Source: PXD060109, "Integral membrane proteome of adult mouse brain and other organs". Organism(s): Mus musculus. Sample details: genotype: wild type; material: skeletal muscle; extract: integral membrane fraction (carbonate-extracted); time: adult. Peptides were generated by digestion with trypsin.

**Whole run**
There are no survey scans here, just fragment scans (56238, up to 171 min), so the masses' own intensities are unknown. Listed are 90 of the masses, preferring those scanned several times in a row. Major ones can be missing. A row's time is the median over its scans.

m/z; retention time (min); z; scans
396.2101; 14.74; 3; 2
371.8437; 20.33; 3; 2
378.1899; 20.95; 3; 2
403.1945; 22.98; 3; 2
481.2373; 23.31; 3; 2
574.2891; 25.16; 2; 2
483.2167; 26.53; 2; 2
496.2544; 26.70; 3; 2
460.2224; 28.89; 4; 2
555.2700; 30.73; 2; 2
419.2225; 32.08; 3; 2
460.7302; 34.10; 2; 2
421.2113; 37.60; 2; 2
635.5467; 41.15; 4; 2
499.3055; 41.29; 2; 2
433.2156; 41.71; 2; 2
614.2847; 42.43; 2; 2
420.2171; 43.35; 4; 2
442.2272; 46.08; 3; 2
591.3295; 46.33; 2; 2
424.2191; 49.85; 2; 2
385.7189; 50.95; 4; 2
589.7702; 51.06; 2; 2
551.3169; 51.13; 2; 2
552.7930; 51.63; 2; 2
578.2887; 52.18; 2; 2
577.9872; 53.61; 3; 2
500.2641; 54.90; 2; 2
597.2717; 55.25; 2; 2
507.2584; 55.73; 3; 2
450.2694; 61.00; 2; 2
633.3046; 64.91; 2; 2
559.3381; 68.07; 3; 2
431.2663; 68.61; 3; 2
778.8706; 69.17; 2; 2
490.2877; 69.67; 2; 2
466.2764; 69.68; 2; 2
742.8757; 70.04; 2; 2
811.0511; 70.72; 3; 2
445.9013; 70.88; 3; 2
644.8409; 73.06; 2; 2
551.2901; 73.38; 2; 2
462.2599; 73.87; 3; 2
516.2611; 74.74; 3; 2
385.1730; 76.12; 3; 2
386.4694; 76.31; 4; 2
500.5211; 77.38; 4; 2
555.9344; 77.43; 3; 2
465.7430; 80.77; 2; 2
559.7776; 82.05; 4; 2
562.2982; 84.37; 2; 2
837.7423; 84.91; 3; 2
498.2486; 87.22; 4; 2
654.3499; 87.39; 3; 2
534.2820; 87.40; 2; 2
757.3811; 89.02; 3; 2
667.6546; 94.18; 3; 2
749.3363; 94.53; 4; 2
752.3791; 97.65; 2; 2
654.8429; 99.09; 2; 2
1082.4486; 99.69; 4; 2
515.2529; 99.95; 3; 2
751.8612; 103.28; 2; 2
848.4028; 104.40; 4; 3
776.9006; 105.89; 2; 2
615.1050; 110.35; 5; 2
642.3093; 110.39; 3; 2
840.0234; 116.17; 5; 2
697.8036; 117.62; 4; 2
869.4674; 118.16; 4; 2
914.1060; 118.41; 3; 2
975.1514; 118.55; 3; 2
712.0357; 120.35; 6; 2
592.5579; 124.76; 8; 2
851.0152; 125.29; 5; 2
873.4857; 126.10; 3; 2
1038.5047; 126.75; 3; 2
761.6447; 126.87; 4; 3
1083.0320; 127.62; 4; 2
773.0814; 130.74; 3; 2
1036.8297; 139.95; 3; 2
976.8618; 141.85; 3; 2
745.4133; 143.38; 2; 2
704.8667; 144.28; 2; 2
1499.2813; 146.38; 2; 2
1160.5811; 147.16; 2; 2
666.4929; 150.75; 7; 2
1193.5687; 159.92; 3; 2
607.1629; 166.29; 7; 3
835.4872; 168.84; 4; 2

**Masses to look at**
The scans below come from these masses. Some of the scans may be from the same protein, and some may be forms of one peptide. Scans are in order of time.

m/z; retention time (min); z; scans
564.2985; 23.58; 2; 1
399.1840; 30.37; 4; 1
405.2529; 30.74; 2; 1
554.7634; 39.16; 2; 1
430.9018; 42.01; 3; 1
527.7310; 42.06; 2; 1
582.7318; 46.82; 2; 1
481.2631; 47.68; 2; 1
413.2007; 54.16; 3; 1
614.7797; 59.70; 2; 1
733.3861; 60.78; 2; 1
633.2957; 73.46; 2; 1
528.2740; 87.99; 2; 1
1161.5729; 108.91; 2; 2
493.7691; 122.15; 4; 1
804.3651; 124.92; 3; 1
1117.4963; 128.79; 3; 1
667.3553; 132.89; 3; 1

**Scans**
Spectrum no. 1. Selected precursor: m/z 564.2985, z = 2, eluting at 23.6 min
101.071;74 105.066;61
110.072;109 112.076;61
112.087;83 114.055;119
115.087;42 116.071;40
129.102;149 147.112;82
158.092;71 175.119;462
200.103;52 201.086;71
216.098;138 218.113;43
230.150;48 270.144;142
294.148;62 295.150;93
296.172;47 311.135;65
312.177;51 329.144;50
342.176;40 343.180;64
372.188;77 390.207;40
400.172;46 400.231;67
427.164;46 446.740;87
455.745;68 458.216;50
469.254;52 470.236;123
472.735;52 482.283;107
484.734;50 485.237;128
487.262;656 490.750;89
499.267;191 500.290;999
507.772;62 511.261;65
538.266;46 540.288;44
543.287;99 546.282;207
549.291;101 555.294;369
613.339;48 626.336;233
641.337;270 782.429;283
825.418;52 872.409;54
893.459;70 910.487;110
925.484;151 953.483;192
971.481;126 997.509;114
Shortlist: {"RAGPSTAPGTGR": "75%"}
Ion assignments: {"immonium R-NH3": 112.09, "y1-NH3": 158.09, "y1": 175.12, "int. GTG": 216.10, "int. TAP": 270.14, "y4": 390.21, "b5": 469.25, "y5-NH3": 470.24, "y5": 487.26, "y6-H2O": 540.29, "parent-H2O^2": 555.29, "a7": 613.34, "b7": 641.34, "y9-H2O": 825.42, "a11": 925.48, "b11": 953.48, "y11": 971.48}

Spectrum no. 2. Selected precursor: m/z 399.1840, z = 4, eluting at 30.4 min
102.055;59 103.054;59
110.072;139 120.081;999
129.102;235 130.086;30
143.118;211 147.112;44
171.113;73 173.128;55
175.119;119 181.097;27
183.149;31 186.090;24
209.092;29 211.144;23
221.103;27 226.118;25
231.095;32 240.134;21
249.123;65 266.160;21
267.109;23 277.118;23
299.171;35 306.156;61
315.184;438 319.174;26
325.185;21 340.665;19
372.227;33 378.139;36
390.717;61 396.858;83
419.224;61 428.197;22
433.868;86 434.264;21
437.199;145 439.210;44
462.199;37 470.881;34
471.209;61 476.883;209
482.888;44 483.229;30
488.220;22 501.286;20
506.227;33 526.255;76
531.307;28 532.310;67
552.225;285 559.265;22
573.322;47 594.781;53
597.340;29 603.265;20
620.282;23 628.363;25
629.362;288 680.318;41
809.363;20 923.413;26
Shortlist: {"FEEHKNEKDMMR": "99%"}
Ion assignments: {"immonium E": 102.06, "immonium H": 110.07, "immonium F": 120.08, "y1": 175.12, "a2": 249.12, "int. HK": 266.16, "int. EH": 267.11, "b2": 277.12, "y2": 306.16, "y5^2": 340.67, "y9^3": 396.86, "y3": 437.20, "y11^3": 482.89, "y8^2": 526.26, "y4": 552.23, "y9^2": 594.78, "y5": 680.32, "y6": 809.36, "y7": 923.41}

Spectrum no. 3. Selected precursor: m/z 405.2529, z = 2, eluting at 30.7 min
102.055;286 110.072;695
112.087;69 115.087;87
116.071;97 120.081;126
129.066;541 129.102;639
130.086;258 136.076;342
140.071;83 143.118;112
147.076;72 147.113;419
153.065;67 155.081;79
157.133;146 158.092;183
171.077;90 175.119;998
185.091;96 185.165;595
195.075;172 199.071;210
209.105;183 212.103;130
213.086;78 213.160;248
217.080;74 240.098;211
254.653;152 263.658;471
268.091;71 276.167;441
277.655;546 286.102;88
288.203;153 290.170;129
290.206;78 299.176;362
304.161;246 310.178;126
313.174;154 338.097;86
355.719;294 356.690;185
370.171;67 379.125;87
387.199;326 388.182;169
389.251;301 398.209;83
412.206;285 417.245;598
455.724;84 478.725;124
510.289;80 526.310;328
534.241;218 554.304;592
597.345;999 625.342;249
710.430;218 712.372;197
Shortlist: {"VLAHTLR": "99%"}
Ion assignments: {"immonium H": 110.07, "immonium R-NH3": 112.09, "y1-NH3": 158.09, "y1": 175.12, "a2": 185.17, "b2": 213.16, "y4-H2O^2": 254.65, "y4^2": 263.66, "y2": 288.20, "y5-H2O^2": 290.17, "y5^2": 299.18, "y6^2": 355.72, "y3": 389.25, "y4": 526.31, "y5": 597.35, "y6": 710.43}

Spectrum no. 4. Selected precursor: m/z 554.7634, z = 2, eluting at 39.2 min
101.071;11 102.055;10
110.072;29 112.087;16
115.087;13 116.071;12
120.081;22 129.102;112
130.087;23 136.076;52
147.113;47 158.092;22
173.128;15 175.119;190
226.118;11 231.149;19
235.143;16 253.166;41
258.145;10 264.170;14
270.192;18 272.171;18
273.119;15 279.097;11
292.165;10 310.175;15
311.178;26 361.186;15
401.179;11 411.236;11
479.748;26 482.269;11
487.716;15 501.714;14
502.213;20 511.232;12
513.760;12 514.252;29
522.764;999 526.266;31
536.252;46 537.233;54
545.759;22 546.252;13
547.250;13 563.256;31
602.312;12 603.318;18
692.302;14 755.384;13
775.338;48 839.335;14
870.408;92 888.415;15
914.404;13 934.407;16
Shortlist: {"LRM[+15.9949]ESWDR": "99%"}
Ion assignments: {"immonium E": 102.06, "immonium R-NH3": 112.09, "y1-NH3": 158.09, "y1": 175.12, "b2-NH3": 253.17, "b2": 270.19, "y2-NH3": 273.12, "b4-CH4SO": 482.27, "parent-CH4SO^2": 522.76, "parent-H2O^2": 545.76, "parent-NH3^2": 546.25, "y4": 563.26, "y5": 692.30, "b6-CH4SO": 755.38, "y6-CH4SO": 775.34, "y6": 839.34, "b7-CH4SO": 870.41, "b7": 934.41}

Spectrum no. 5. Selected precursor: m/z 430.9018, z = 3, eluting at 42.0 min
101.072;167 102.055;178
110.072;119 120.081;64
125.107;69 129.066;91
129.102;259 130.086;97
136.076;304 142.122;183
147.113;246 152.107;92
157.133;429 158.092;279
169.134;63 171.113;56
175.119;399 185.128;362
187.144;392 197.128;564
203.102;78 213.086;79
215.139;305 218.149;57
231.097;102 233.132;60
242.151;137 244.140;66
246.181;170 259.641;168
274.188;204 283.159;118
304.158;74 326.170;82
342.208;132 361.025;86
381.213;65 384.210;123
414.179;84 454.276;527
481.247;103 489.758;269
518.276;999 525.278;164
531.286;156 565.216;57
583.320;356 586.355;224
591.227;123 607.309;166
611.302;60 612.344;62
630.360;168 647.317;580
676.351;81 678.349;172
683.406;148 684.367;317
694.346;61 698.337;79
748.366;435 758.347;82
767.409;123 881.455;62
Shortlist: {"GALAPNHVQEVR": "99%"}
Ion assignments: {"a2": 101.07, "immonium E": 102.06, "immonium H": 110.07, "b2": 129.07, "y1-NH3": 158.09, "y1": 175.12, "b3": 242.15, "y2": 274.19, "y6^2": 384.21, "y8-NH3^2": 481.25, "y8^2": 489.76, "y9^2": 525.28, "y4": 531.29, "y5-H2O": 612.34, "y5": 630.36, "y6": 767.41, "y7": 881.46}

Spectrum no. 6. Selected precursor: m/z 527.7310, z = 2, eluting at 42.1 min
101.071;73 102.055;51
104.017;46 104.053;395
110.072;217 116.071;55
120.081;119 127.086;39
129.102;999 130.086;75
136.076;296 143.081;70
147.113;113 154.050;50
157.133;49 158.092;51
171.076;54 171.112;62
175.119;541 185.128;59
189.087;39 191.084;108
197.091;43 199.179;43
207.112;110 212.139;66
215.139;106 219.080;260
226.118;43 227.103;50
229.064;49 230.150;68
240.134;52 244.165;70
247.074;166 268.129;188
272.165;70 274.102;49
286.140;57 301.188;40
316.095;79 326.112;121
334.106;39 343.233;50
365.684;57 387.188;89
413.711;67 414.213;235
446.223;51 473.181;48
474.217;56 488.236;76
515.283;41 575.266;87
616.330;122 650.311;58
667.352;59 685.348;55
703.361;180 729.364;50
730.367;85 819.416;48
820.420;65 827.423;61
Shortlist: no peptide assigned

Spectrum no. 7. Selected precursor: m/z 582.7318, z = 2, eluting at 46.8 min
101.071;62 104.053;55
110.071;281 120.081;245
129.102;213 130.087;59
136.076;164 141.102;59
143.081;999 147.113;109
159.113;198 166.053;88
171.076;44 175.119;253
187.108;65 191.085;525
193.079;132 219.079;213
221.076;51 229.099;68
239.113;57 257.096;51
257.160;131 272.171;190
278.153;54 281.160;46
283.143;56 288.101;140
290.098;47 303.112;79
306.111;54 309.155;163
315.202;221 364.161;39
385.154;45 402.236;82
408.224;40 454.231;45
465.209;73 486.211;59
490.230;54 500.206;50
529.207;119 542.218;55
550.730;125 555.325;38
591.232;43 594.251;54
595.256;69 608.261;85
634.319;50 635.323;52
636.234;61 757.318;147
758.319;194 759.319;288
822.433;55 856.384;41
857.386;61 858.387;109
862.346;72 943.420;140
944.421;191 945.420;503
Shortlist: {"C[+39.9949]LQNHPEHM[+15.9949]": "40%"}
Ion assignments: {"immonium Q": 101.07, "immonium M": 104.05, "immonium H": 110.07, "y1": 166.05, "a2": 229.10, "y2-CH4SO": 239.11, "b2": 257.10, "y2": 303.11, "b3": 385.15, "y4-CH4SO": 465.21, "b8^2": 500.21, "y4": 529.21, "parent-CH4SO^2": 550.73, "b7": 862.35}

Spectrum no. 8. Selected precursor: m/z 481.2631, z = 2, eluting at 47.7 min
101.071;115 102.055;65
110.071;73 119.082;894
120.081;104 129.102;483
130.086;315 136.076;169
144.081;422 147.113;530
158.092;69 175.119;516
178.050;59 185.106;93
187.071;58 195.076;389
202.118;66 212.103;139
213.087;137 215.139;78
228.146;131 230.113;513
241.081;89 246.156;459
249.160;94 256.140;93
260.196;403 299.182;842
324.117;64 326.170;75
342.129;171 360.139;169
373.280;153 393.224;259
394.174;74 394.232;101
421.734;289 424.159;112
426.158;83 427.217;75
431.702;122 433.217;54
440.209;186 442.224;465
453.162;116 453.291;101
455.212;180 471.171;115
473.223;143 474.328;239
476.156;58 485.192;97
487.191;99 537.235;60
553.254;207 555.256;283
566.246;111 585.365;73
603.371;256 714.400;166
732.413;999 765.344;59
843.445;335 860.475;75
Shortlist: {"TQEETLLK": "99%"}
Ion assignments: {"immonium Q": 101.07, "immonium E": 102.06, "y1-H2O": 129.10, "y1-NH3": 130.09, "y1": 147.11, "a2": 202.12, "b2-H2O": 212.10, "b2-NH3": 213.09, "b2": 230.11, "y2": 260.20, "b3-NH3": 342.13, "int. EET": 360.14, "y3": 373.28, "y7-H2O^2": 421.73, "b4-NH3": 471.17, "int. EETL": 473.22, "y4": 474.33, "y5-H2O": 585.37, "y5": 603.37, "y6-H2O": 714.40, "y6": 732.41, "y7-NH3": 843.45, "y7": 860.48}

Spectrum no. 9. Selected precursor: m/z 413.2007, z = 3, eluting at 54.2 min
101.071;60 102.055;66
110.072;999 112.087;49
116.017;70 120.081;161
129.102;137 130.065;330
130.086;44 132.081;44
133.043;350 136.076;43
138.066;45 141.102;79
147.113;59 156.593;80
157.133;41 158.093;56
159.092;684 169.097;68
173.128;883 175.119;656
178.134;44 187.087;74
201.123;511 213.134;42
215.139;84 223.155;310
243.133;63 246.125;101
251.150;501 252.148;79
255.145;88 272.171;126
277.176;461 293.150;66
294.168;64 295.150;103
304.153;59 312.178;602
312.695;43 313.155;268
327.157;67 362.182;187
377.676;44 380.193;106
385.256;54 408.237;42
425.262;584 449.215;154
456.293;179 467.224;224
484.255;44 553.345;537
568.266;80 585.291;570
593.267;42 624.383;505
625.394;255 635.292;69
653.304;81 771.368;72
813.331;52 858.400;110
Shortlist: {"HLESWC[+57.0215]IHR": "99%"}
Ion assignments: {"immonium E": 102.06, "immonium H": 110.07, "immonium R-NH3": 112.09, "immonium C(cam)": 133.04, "y2^2": 156.59, "y1-NH3": 158.09, "immonium W": 159.09, "y1": 175.12, "y3^2": 213.13, "int. LE-CO": 215.14, "a2": 223.16, "int. LE": 243.13, "b2": 251.15, "y4^2": 293.15, "y2-H2O": 294.17, "y2-NH3": 295.15, "y2": 312.18, "b5^2": 327.16, "b3-H2O": 362.18, "y5-NH3^2": 377.68, "b3": 380.19, "y3-NH3": 408.24, "y3": 425.26, "b4-H2O": 449.22, "b4": 467.22, "y4-NH3": 568.27, "y4": 585.29, "b5-H2O": 635.29, "b5": 653.30, "y5": 771.37, "b6": 813.33, "y6": 858.40}
Probably mixed in: TVAPALPR [z=2] - b2 201.12, y2 272.17, y3 385.26, y4 456.29, y5 553.35, y6 624.38

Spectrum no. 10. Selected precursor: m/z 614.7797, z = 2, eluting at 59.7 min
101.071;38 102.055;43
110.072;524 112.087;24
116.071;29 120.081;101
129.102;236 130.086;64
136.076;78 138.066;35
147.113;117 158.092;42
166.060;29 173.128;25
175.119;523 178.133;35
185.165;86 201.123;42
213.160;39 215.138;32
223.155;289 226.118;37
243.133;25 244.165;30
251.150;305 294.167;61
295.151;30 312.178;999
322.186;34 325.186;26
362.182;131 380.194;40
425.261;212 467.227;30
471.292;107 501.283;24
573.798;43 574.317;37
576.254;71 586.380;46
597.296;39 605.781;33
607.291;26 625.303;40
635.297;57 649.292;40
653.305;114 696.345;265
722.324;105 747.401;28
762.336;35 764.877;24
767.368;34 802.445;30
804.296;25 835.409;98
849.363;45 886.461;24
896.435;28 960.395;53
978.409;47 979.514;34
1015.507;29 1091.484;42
Relative to scan 9, the neutral mass is about 9.04 Da lighter. The peaks in common include scan 9's b2, b3, b4, b5, y1, y2 and y3. Shifted by that mass: scan 9's b6 to 804.30, y4 to 576.25, y5 to 762.34, y6 to 849.36.
Shortlist: {"HLESWC[+47.9847]IHR": "90%"}
Ion assignments: {"immonium E": 102.06, "immonium H": 110.07, "immonium R-NH3": 112.09, "y1-NH3": 158.09, "y1": 175.12, "int. LE-CO": 215.14, "a2": 223.16, "int. LE": 243.13, "b2": 251.15, "y2-H2O": 294.17, "y2-NH3": 295.15, "y2": 312.18, "b3-H2O": 362.18, "b3": 380.19, "y3": 425.26, "b4": 467.23, "y4": 576.25, "parent-H2O^2": 605.78, "b5-H2O": 635.30, "b5": 653.31, "y5": 762.34, "b6": 804.30, "y6": 849.36, "y7-H2O": 960.40, "y7": 978.41, "y8": 1091.48}

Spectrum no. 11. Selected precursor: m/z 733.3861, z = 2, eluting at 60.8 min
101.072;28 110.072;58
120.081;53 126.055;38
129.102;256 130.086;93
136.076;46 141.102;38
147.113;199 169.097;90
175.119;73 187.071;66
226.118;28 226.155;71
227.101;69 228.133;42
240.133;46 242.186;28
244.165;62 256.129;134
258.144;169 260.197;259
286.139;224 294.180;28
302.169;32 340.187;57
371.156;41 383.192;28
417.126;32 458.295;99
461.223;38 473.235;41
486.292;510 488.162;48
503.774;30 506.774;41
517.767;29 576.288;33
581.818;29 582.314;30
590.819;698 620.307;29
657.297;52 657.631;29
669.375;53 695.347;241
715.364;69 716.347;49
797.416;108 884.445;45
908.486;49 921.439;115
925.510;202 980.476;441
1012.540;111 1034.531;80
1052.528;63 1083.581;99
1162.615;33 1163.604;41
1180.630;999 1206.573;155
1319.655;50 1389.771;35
Shortlist: {"[+27.9949]-SAVPASPARDPELK": "85%"}
Ion assignments: {"y1-H2O": 129.10, "y1-NH3": 130.09, "int. PA-CO": 141.10, "y1": 147.11, "int. PA": 169.10, "b2": 187.07, "int. PE": 227.10, "y2-H2O": 242.19, "int. PAS": 256.13, "a3": 258.14, "y2": 260.20, "b3": 286.14, "int. PEL": 340.19, "b4": 383.19, "y4": 486.29, "y9^2": 506.77, "y11-H2O^2": 581.82, "y11-H2O^2 M+1": 582.31, "y11^2": 590.82, "b7-H2O": 620.31, "y8-NH3": 908.49, "y8": 925.51, "b10": 980.48, "y9": 1012.54, "y10": 1083.58, "y11-H2O": 1162.62, "y11-NH3": 1163.60, "y11": 1180.63, "b12": 1206.57, "b13": 1319.66}

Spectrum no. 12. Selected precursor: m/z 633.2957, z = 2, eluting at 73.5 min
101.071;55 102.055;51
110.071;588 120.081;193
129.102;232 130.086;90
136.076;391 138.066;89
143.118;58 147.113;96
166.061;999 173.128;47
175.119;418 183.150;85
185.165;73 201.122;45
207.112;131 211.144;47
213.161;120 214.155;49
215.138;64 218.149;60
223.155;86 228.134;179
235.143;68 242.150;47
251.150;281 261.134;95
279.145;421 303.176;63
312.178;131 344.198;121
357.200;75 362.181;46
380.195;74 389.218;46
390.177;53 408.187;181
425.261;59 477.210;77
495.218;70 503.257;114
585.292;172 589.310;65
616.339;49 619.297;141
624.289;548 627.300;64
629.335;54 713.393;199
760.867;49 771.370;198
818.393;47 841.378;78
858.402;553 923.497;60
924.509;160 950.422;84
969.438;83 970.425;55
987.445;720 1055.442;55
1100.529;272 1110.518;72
Against scan 9, the neutral mass is about 28.00 Da heavier. Recurring here: that scan's y1, y2, y3, y4, y5 and y6. Shifted by that mass: scan 9's b2 to 279.15, b3 to 408.19, b4 to 495.22.
Shortlist: {"[+27.9949]-HLESWC[+57.0215]IHR": "90%"}
Ion assignments: {"immonium E": 102.06, "immonium H": 110.07, "a1": 138.07, "b1": 166.06, "y1": 175.12, "a2": 251.15, "b2-H2O": 261.13, "b2": 279.15, "y2": 312.18, "a3": 380.20, "b3-H2O": 390.18, "b3": 408.19, "y3": 425.26, "b4-H2O": 477.21, "b4": 495.22, "y4": 585.29, "parent-H2O^2": 624.29, "y5": 771.37, "y6-NH3": 841.38, "y6": 858.40, "y7-H2O": 969.44, "y7-NH3": 970.43, "y7": 987.45, "y8": 1100.53}

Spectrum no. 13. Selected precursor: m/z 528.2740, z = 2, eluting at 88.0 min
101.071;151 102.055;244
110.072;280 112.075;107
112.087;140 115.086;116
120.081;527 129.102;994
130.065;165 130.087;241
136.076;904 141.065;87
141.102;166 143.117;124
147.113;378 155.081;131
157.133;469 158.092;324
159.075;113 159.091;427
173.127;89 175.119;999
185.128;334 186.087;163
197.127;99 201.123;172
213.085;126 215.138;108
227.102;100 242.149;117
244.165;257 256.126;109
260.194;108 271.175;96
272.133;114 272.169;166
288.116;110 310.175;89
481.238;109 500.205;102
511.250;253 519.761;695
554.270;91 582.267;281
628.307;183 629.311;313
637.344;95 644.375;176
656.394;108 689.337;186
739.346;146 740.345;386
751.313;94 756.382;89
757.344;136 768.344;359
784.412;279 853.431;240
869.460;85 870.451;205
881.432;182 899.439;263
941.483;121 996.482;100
Shortlist: {"RDFYWLR": "99%"}
Ion assignments: {"immonium R-NH3": 112.09, "immonium F": 120.08, "immonium Y": 136.08, "y1-NH3": 158.09, "immonium W": 159.09, "y1": 175.12, "y2-NH3": 271.18, "b2": 272.13, "parent-NH3^2": 519.76, "a4": 554.27, "b4": 582.27, "y4": 637.34, "a5": 740.35, "b5-NH3": 751.31, "b5": 768.34, "y5": 784.41, "a6": 853.43, "b6": 881.43, "y6": 899.44}

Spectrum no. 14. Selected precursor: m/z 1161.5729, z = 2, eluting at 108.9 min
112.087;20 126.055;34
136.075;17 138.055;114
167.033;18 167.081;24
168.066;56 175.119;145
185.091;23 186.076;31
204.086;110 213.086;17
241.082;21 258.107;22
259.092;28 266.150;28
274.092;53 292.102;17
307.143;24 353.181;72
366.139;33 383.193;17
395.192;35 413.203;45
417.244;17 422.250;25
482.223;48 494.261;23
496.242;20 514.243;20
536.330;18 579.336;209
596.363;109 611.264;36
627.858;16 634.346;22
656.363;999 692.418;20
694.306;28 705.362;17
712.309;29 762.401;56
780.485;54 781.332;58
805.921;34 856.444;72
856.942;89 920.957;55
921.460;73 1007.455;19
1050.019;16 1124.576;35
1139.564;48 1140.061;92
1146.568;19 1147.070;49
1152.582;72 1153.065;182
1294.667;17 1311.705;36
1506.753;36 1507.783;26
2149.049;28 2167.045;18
Shortlist: {"[-17.0265]-QLQEETSPDGIMTEALPPARR": "99%"}
Ion assignments: {"immonium R-NH3": 112.09, "int. SP-H2O": 167.08, "y1": 175.12, "int. SP": 185.09, "int. PD": 213.09, "int. EE-H2O": 241.08, "int. QE": 258.11, "int. EE": 259.09, "int. PPA": 266.15, "b3": 353.18, "int. PDGI": 383.19, "int. PPAR": 422.25, "b4": 482.22, "y5-NH3": 579.34, "y5": 596.36, "b5": 611.26, "y11^2": 627.86, "y12^2": 656.36, "y6-NH3": 692.42, "b6-H2O": 694.31, "y13-NH3^2": 705.36, "b6": 712.31, "y14^2": 762.40, "y7": 780.49, "b7-H2O": 781.33, "y15^2": 805.92, "y16^2": 856.44, "y16^2 M+1": 856.94, "y17^2": 920.96, "y17^2 M+1": 921.46, "y10-NH3": 1124.58, "parent-H2O^2": 1152.58, "parent-NH3^2": 1153.07, "y12": 1311.71, "y14-NH3": 1506.75}

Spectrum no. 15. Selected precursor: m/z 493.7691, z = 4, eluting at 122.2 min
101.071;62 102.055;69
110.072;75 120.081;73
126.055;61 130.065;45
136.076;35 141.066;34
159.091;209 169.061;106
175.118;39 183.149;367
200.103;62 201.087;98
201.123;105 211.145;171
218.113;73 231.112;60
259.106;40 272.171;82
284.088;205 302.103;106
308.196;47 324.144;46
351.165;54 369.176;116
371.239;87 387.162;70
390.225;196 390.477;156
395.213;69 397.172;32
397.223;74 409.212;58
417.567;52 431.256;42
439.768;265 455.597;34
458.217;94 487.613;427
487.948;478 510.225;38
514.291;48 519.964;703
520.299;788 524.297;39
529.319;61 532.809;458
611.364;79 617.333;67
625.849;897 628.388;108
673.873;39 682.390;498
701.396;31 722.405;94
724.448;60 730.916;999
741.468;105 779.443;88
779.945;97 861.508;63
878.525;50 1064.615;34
Shortlist: {"EGDLPPLWWHIVTRPR": "99%"}
Ion assignments: {"a1": 102.06, "immonium H": 110.07, "immonium W": 159.09, "b2-H2O": 169.06, "y1": 175.12, "int. LP-CO": 183.15, "int. VT": 201.12, "int. LP": 211.15, "y2": 272.17, "b3-H2O": 284.09, "int. LPP": 308.20, "int. WH": 324.14, "y6^2": 371.24, "b4-H2O": 397.17, "int. PLW": 397.22, "y9^3": 417.57, "y7-NH3^2": 431.26, "y7^2": 439.77, "y11^3": 487.61, "y11^3 M+1": 487.95, "int. WWH": 510.23, "y12^3": 519.96, "y12^3 M+1": 520.30, "y8-NH3^2": 524.30, "y4": 529.32, "y8^2": 532.81, "y5-NH3": 611.36, "y9-NH3^2": 617.33, "y9^2": 625.85, "y5": 628.39, "y10-NH3^2": 673.87, "y10^2": 682.39, "y11-NH3^2": 722.41, "y6-NH3": 724.45, "y11^2": 730.92, "y6": 741.47, "y12^2": 779.44, "y12^2 M+1": 779.95, "y7-NH3": 861.51, "y7": 878.53, "y8": 1064.62}

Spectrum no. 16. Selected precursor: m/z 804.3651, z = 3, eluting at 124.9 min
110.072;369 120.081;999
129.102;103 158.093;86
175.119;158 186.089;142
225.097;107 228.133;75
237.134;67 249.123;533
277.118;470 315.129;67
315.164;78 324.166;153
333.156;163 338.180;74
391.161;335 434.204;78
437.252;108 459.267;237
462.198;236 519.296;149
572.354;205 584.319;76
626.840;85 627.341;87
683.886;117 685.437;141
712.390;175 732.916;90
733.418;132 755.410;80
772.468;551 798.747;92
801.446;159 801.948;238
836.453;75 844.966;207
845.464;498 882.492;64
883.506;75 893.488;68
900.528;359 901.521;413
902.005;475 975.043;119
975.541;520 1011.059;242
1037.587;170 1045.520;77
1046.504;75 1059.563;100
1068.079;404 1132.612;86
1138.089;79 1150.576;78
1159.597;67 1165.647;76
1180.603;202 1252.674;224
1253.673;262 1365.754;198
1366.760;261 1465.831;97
Shortlist: unassigned
Some peaks fit a peptide that may have been co-isolated: FENAFLSHVISQHQSLLGNIR [z=3] - y1 175.12, b2 277.12, b3 391.16, y4 459.27, b4 462.20, y5 572.35, y6 685.44, y7 772.47, y8 900.53, y9 1037.59, y10 1165.65, y11 1252.67, y12 1365.75

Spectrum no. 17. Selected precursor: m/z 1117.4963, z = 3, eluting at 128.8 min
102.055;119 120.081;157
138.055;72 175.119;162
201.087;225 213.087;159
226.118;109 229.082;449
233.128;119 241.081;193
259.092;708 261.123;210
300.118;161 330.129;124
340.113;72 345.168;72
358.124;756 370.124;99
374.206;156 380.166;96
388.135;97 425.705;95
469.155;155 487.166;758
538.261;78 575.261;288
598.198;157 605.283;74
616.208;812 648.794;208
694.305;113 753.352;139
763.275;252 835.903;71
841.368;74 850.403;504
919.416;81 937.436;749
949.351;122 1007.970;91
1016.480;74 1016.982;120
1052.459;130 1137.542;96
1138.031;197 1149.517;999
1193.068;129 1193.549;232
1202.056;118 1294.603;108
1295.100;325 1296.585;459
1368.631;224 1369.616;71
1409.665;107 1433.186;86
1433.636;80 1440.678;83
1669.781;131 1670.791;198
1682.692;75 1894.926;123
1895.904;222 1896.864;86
Shortlist: {"[+27.9949]-EAEEEFWQNQHPQPYIFPDSPGGTSFER": "90%"}
Ion assignments: {"immonium E": 102.06, "immonium F": 120.08, "y1": 175.12, "a2": 201.09, "int. PD": 213.09, "y3^2": 226.12, "b2": 229.08, "int. EE-H2O": 241.08, "int. EE": 259.09, "y4-NH3^2": 261.12, "int. PDS": 300.12, "a3": 330.13, "b3-H2O": 340.11, "b3": 358.12, "int. EEE-H2O": 370.12, "int. PYI": 374.21, "int. NQH": 380.17, "int. EEE": 388.14, "y8^2": 425.71, "b4-H2O": 469.16, "b4": 487.17, "y4": 538.26, "y11^2": 575.26, "b5-H2O": 598.20, "b5": 616.21, "y12^2": 648.79, "y7": 753.35, "b6": 763.28, "y8": 850.40, "y9": 937.44, "b7": 949.35, "y18-NH3^2": 1007.97, "y18^2": 1016.48, "y18^2 M+1": 1016.98, "y10": 1052.46, "y11": 1149.52, "y22^2": 1294.60, "y22^2 M+1": 1295.10, "y12": 1296.59, "y13": 1409.67, "y15": 1669.78, "y15 M+1": 1670.79}

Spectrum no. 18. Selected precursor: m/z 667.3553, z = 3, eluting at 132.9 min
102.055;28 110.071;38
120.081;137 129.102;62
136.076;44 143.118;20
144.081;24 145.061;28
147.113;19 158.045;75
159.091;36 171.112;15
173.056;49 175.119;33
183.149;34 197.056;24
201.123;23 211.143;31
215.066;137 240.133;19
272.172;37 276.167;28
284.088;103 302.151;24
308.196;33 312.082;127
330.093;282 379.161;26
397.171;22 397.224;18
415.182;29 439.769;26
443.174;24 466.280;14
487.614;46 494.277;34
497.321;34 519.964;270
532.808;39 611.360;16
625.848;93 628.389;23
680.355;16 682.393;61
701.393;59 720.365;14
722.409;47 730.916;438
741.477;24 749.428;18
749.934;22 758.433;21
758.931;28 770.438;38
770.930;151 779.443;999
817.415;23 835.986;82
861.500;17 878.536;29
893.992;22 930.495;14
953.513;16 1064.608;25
Compared with scan 15, this peptide measures about 28.00 Da heavier. The peaks in common include that scan's y7, y7^2, y8, y8^2, y9^2, y10^2, y11^2 and y12^2.
Shortlist: {"[+27.9949]-EGDLPPLWWHIVTRPR": "90%"}
Ion assignments: {"immonium E": 102.06, "immonium H": 110.07, "int. GD-CO": 145.06, "b1": 158.05, "immonium W": 159.09, "int. GD": 173.06, "y1": 175.12, "int. LP-CO": 183.15, "b2-H2O": 197.06, "int. VT": 201.12, "int. LP": 211.14, "b2": 215.07, "y2": 272.17, "int. LPP": 308.20, "b3-H2O": 312.08, "b3": 330.09, "int. PLW": 397.22, "a4": 415.18, "y7^2": 439.77, "b4": 443.17, "int. PPLW": 494.28, "y8^2": 532.81, "y5-NH3": 611.36, "y9^2": 625.85, "y5": 628.39, "int. PPLWW": 680.36, "y10^2": 682.39, "int. PLWWH": 720.37, "y11-NH3^2": 722.41, "y11^2": 730.92, "y6": 741.48, "y12-H2O^2": 770.44, "y12-NH3^2": 770.93, "y12^2": 779.44, "int. PPLWWH": 817.42, "y13^2": 835.99, "y7-NH3": 861.50, "y7": 878.54, "y8": 1064.61}

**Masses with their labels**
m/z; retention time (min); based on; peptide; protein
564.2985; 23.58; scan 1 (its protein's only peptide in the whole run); RAGPSTAPGTGR (uncertain); Gtf2ird1, if the peptide is right (rests on one peptide)
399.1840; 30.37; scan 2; FEEHKNEKDMMR; Ndufb9
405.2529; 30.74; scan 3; VLAHTLR; Lsmem2
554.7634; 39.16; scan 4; LRM[+15.9949]ESWDR; Ndufb9
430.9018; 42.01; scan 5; GALAPNHVQEVR; Lsmem2
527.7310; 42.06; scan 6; not assigned; -
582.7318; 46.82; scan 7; C[+39.9949]LQNHPEHM[+15.9949] (only a guess); Gpd1, if the peptide is right
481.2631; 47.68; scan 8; TQEETLLK; Lsmem2
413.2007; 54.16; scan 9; HLESWC[+57.0215]IHR; Ndufb9
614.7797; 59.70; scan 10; HLESWC[+47.9847]IHR; Ndufb9
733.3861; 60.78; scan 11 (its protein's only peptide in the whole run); [+27.9949]-SAVPASPARDPELK; Dmac1 (rests on one peptide)
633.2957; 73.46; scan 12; [+27.9949]-HLESWC[+57.0215]IHR; Ndufb9
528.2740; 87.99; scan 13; RDFYWLR; Slc25a16
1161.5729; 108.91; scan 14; [-17.0265]-QLQEETSPDGIMTEALPPARR; Ndufb9
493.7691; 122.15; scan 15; EGDLPPLWWHIVTRPR; Ndufb9
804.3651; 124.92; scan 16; not assigned; -
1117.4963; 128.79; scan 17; [+27.9949]-EAEEEFWQNQHPQPYIFPDSPGGTSFER; Ndufb9
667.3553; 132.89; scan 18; [+27.9949]-EGDLPPLWWHIVTRPR; Ndufb9

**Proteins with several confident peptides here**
- Scans 2, 4, 9, 10, 12, 14, 15, 17 and 18: 6 peptides of NADH dehydrogenase [ubiquinone] 1 beta subcomplex subunit 9 (Ndufb9, Q9CQJ8). These scans cover residues 26-34, 48-59, 66-93, 128-135 and 139-175 of its 179 residues.
- Scans 3, 5 and 8: 3 peptides of Leucine-rich single-pass membrane protein 2 (Lsmem2, A0A571BE98). These scans cover residues 20-31 and 115-129 of its 150 residues.